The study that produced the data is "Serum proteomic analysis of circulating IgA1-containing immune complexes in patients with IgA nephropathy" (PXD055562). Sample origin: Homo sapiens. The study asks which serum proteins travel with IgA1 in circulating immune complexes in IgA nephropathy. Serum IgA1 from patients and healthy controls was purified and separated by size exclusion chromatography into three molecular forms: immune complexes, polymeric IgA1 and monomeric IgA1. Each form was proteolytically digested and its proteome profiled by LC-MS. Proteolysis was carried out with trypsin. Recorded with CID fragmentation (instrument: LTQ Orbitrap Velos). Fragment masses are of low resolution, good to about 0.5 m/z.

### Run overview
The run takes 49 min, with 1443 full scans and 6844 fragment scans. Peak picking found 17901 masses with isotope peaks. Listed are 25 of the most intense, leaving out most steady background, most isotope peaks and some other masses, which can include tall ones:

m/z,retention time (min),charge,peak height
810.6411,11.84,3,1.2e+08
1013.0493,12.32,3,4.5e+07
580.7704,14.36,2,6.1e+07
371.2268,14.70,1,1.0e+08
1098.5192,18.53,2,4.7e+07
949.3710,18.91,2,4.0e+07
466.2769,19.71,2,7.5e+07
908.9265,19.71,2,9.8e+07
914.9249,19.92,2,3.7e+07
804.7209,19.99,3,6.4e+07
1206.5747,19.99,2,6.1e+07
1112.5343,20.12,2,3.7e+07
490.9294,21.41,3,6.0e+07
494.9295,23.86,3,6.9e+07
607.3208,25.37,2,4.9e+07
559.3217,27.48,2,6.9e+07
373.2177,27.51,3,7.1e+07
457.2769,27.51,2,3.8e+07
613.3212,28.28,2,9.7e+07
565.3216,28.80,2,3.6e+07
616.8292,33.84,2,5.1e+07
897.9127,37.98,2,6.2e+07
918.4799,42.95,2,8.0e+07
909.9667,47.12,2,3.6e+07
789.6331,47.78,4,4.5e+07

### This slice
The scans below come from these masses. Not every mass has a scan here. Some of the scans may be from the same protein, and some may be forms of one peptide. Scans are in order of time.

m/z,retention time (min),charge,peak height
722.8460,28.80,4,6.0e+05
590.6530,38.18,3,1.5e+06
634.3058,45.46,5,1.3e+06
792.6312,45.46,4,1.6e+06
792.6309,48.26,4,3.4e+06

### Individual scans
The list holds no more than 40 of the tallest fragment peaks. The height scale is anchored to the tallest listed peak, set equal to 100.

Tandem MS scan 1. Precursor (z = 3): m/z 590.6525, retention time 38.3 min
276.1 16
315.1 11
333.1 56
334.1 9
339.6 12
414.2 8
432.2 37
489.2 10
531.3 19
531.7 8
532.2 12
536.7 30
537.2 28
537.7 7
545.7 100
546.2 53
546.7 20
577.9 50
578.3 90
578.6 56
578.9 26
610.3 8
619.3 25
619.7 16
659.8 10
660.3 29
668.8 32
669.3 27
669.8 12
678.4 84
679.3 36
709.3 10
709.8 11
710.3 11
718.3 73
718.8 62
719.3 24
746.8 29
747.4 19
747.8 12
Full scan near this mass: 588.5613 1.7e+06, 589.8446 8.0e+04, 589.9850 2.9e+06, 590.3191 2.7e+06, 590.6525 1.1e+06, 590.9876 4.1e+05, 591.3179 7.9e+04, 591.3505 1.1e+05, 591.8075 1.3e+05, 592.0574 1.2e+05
Best candidate: FTGKVFLNAMLDREK at M+1
How sure: 80%
Lower-ranked matches: FTGKVFLN(deam)AMLDREK (prob. 15%)
Deamidation and a 13C precursor both add about 1 Da.
Ion assignments (best match):
276.1 16 y2
315.1 11 ?
333.1 56 ?
334.1 9 ?
339.6 12 ?
414.2 8 y3-H2O
432.2 37 y3
489.2 10 ?
531.3 19 ?
531.7 8 ?
532.2 12 ?
536.7 30 ?
537.2 28 ?
537.7 7 ?
545.7 100 y9++
546.2 53 ?
546.7 20 ?
577.9 50 ?
578.3 90 ?
578.6 56 ?
578.9 26 ?
610.3 8 ?
619.3 25 y10++
619.7 16 ?
659.8 10 ?
660.3 29 y5
668.8 32 y11++
669.3 27 b12++
669.8 12 ?
678.4 84 ?
679.3 36 ?
709.3 10 ?
709.8 11 ?
710.3 11 ?
718.3 73 ?
718.8 62 ?
719.3 24 ?
746.8 29 ?
747.4 19 b13++
747.8 12 ?

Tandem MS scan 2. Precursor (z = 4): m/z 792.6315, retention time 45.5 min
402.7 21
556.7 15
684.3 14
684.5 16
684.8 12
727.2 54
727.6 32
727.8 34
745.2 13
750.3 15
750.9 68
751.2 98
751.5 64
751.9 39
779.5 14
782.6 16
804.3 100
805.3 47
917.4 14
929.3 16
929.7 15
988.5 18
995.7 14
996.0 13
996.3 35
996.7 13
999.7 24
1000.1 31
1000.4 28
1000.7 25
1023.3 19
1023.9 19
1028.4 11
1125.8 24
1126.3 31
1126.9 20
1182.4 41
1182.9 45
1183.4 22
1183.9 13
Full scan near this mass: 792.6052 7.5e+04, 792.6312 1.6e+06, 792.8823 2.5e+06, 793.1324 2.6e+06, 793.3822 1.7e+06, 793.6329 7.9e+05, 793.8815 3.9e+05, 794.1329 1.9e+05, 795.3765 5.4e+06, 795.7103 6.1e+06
Best candidate: VAAEDWKKGETFSC(cam)M(ox)VGHEALPLAFTQK at M+1
How sure: 70%
Lower-ranked matches: VAAEDWKKGETFSC(cam)MVGH(ox)EALPLAFTQK at M+1 (prob. 5%)
Too few site-determining ions to place the modification firmly.
Ion assignments (best match):
402.7 21 y7++
556.7 15 ?
684.3 14 b18+++
684.5 16 ?
684.8 12 ?
727.2 54 b19+++
727.6 32 ?
727.8 34 ?
745.2 13 ?
750.3 15 ?
750.9 68 b20+++
751.2 98 ?
751.5 64 ?
751.9 39 ?
779.5 14 y14++
782.6 16 ?
804.3 100 y7
805.3 47 y7 13C
917.4 14 y8
929.3 16 ?
929.7 15 ?
988.5 18 y9
995.7 14 ?
996.0 13 ?
996.3 35 ?
996.7 13 ?
999.7 24 y26+++
1000.1 31 ?
1000.4 28 ?
1000.7 25 ?
1023.3 19 y27+++
1023.9 19 ?
1028.4 11 ?
1125.8 24 b20++
1126.3 31 ?
1126.9 20 ?
1182.4 41 b21++
1182.9 45 ?
1183.4 22 ?
1183.9 13 ?

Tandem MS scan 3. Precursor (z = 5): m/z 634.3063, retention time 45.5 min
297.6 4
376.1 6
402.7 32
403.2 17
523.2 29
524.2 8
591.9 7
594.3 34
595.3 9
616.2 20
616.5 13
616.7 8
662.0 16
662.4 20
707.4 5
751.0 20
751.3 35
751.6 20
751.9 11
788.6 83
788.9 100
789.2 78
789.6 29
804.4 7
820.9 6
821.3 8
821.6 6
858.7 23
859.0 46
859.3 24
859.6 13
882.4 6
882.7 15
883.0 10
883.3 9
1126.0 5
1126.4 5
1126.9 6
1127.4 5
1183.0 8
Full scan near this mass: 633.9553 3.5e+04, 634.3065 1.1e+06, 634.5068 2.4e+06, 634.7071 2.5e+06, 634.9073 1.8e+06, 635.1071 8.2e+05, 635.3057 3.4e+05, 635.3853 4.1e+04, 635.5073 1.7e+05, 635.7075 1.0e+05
Best candidate: VAAEDWKKGETFSC(cam)M(ox)VGHEALPLAFTQK at M+1
How sure: 75%
Lower-ranked matches: VAAEDW(ox)KKGETFSC(cam)MVGHEALPLAFTQK at M+1 (prob. 5%)
Too few site-determining ions to place the modification firmly.
Ion assignments (best match):
297.6 4 y5++
376.1 6 y3
402.7 32 y7++
403.2 17 ?
523.2 29 y4
524.2 8 y4 13C
591.9 7 ?
594.3 34 y5
595.3 9 y5 13C
616.2 20 ?
616.5 13 ?
616.7 8 ?
662.0 16 ?
662.4 20 ?
707.4 5 y6
751.0 20 b20+++
751.3 35 ?
751.6 20 ?
751.9 11 ?
788.6 83 b21+++
788.9 100 ?
789.2 78 ?
789.6 29 ?
804.4 7 y7
820.9 6 b22+++
821.3 8 ?
821.6 6 ?
858.7 23 b23+++
859.0 46 ?
859.3 24 y15++
859.6 13 ?
882.4 6 b24+++
882.7 15 ?
883.0 10 ?
883.3 9 ?
1126.0 5 b20++
1126.4 5 ?
1126.9 6 ?
1127.4 5 ?
1183.0 8 ?

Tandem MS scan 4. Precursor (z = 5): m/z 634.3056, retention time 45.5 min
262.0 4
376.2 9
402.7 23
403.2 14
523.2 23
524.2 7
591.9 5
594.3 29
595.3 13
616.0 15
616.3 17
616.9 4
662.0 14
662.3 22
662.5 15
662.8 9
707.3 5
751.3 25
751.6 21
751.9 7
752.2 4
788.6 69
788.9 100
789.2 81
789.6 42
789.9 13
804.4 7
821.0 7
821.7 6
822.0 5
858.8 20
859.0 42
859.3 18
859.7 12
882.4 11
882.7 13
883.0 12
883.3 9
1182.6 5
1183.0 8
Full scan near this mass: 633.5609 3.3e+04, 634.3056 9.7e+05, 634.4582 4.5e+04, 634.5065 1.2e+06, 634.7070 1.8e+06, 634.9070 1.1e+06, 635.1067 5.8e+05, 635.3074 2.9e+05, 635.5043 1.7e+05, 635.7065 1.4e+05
Best candidate: VAAEDWKKGETFSC(cam)M(ox)VGHEALPLAFTQK at M+1
How sure: 65%
Lower-ranked matches: VAAEDW(ox)KKGETFSC(cam)MVGHEALPLAFTQK at M+1 (prob. 5%)
Too few site-determining ions to place the modification firmly.
Ion assignments (best match):
262.0 4 y4++
376.2 9 y3
402.7 23 y7++
403.2 14 ?
523.2 23 y4
524.2 7 y4 13C
591.9 5 ?
594.3 29 y5
595.3 13 y5 13C
616.0 15 ?
616.3 17 ?
616.9 4 ?
662.0 14 ?
662.3 22 ?
662.5 15 ?
662.8 9 ?
707.3 5 y6
751.3 25 ?
751.6 21 ?
751.9 7 ?
752.2 4 ?
788.6 69 b21+++
788.9 100 ?
789.2 81 ?
789.6 42 ?
789.9 13 ?
804.4 7 y7
821.0 7 b22+++
821.7 6 ?
822.0 5 ?
858.8 20 b23+++
859.0 42 ?
859.3 18 y15++
859.7 12 ?
882.4 11 b24+++
882.7 13 ?
883.0 12 ?
883.3 9 ?
1182.6 5 ?
1183.0 8 ?

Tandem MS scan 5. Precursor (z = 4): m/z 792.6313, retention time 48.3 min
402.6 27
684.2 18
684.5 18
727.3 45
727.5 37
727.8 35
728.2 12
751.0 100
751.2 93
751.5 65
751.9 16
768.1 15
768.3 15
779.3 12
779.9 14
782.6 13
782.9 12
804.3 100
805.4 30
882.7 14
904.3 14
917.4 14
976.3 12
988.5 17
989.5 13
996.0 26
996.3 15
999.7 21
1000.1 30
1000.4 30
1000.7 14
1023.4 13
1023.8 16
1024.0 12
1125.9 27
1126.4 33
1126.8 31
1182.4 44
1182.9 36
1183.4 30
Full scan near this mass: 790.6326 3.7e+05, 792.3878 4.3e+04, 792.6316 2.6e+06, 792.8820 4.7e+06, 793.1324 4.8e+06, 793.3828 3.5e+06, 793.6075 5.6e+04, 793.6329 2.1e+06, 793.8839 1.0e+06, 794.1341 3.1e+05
Best candidate: VAAEDWKKGETFSC(cam)M(ox)VGHEALPLAFTQK at M+1
How sure: 80%
Lower-ranked matches: VAAEDWKKGETFSC(cam)MVGH(ox)EALPLAFTQK at M+1 (prob. 5%)
Too few site-determining ions to place the modification firmly.
Ion assignments (best match):
402.6 27 ?
684.2 18 b18+++
684.5 18 ?
727.3 45 b19+++
727.5 37 ?
727.8 35 ?
728.2 12 ?
751.0 100 b20+++
751.2 93 ?
751.5 65 ?
751.9 16 ?
768.1 15 ?
768.3 15 ?
779.3 12 ?
779.9 14 y14++
782.6 13 ?
782.9 12 ?
804.3 100 y7
805.4 30 ?
882.7 14 ?
904.3 14 ?
917.4 14 y8
976.3 12 ?
988.5 17 y9
989.5 13 y9 13C
996.0 26 ?
996.3 15 ?
999.7 21 y26+++
1000.1 30 ?
1000.4 30 ?
1000.7 14 ?
1023.4 13 y27+++
1023.8 16 ?
1024.0 12 ?
1125.9 27 b20++
1126.4 33 ?
1126.8 31 ?
1182.4 44 b21++
1182.9 36 ?
1183.4 30 ?

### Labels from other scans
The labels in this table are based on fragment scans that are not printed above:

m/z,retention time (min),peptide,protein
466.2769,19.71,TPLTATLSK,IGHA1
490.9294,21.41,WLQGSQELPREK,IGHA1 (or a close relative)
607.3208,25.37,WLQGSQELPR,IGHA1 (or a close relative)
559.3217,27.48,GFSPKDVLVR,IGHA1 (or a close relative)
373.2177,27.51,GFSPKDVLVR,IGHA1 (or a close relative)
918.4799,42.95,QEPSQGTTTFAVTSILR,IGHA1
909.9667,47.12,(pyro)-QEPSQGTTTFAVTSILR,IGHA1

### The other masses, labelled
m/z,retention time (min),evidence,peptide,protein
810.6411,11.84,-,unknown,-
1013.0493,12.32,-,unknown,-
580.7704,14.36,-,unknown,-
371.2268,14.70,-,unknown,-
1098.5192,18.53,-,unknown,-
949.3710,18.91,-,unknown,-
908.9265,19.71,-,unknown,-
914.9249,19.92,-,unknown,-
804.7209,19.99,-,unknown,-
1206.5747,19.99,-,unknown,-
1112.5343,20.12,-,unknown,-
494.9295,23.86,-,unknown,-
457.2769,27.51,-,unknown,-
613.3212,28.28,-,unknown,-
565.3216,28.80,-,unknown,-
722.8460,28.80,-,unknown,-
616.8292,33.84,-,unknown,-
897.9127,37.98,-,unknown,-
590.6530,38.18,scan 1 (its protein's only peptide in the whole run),FTGKVFLNAMLDREK at M+1 (uncertain),CDH15 (rests on one peptide)
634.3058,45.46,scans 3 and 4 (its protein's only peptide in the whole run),VAAEDWKKGETFSC(cam)M(ox)VGHEALPLAFTQK at M+1 (uncertain),"Immunoglobulin alpha-2 heavy chain (P0DOX2) (or a close relative), if the peptide is right (rests on one peptide)"
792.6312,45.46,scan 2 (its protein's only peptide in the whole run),VAAEDWKKGETFSC(cam)M(ox)VGHEALPLAFTQK at M+1 (uncertain),"Immunoglobulin alpha-2 heavy chain (P0DOX2) (or a close relative), if the peptide is right (rests on one peptide)"
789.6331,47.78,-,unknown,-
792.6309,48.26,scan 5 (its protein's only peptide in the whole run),VAAEDWKKGETFSC(cam)M(ox)VGHEALPLAFTQK at M+1 (site uncertain),Immunoglobulin alpha-2 heavy chain (P0DOX2) (or a close relative) (rests on one peptide)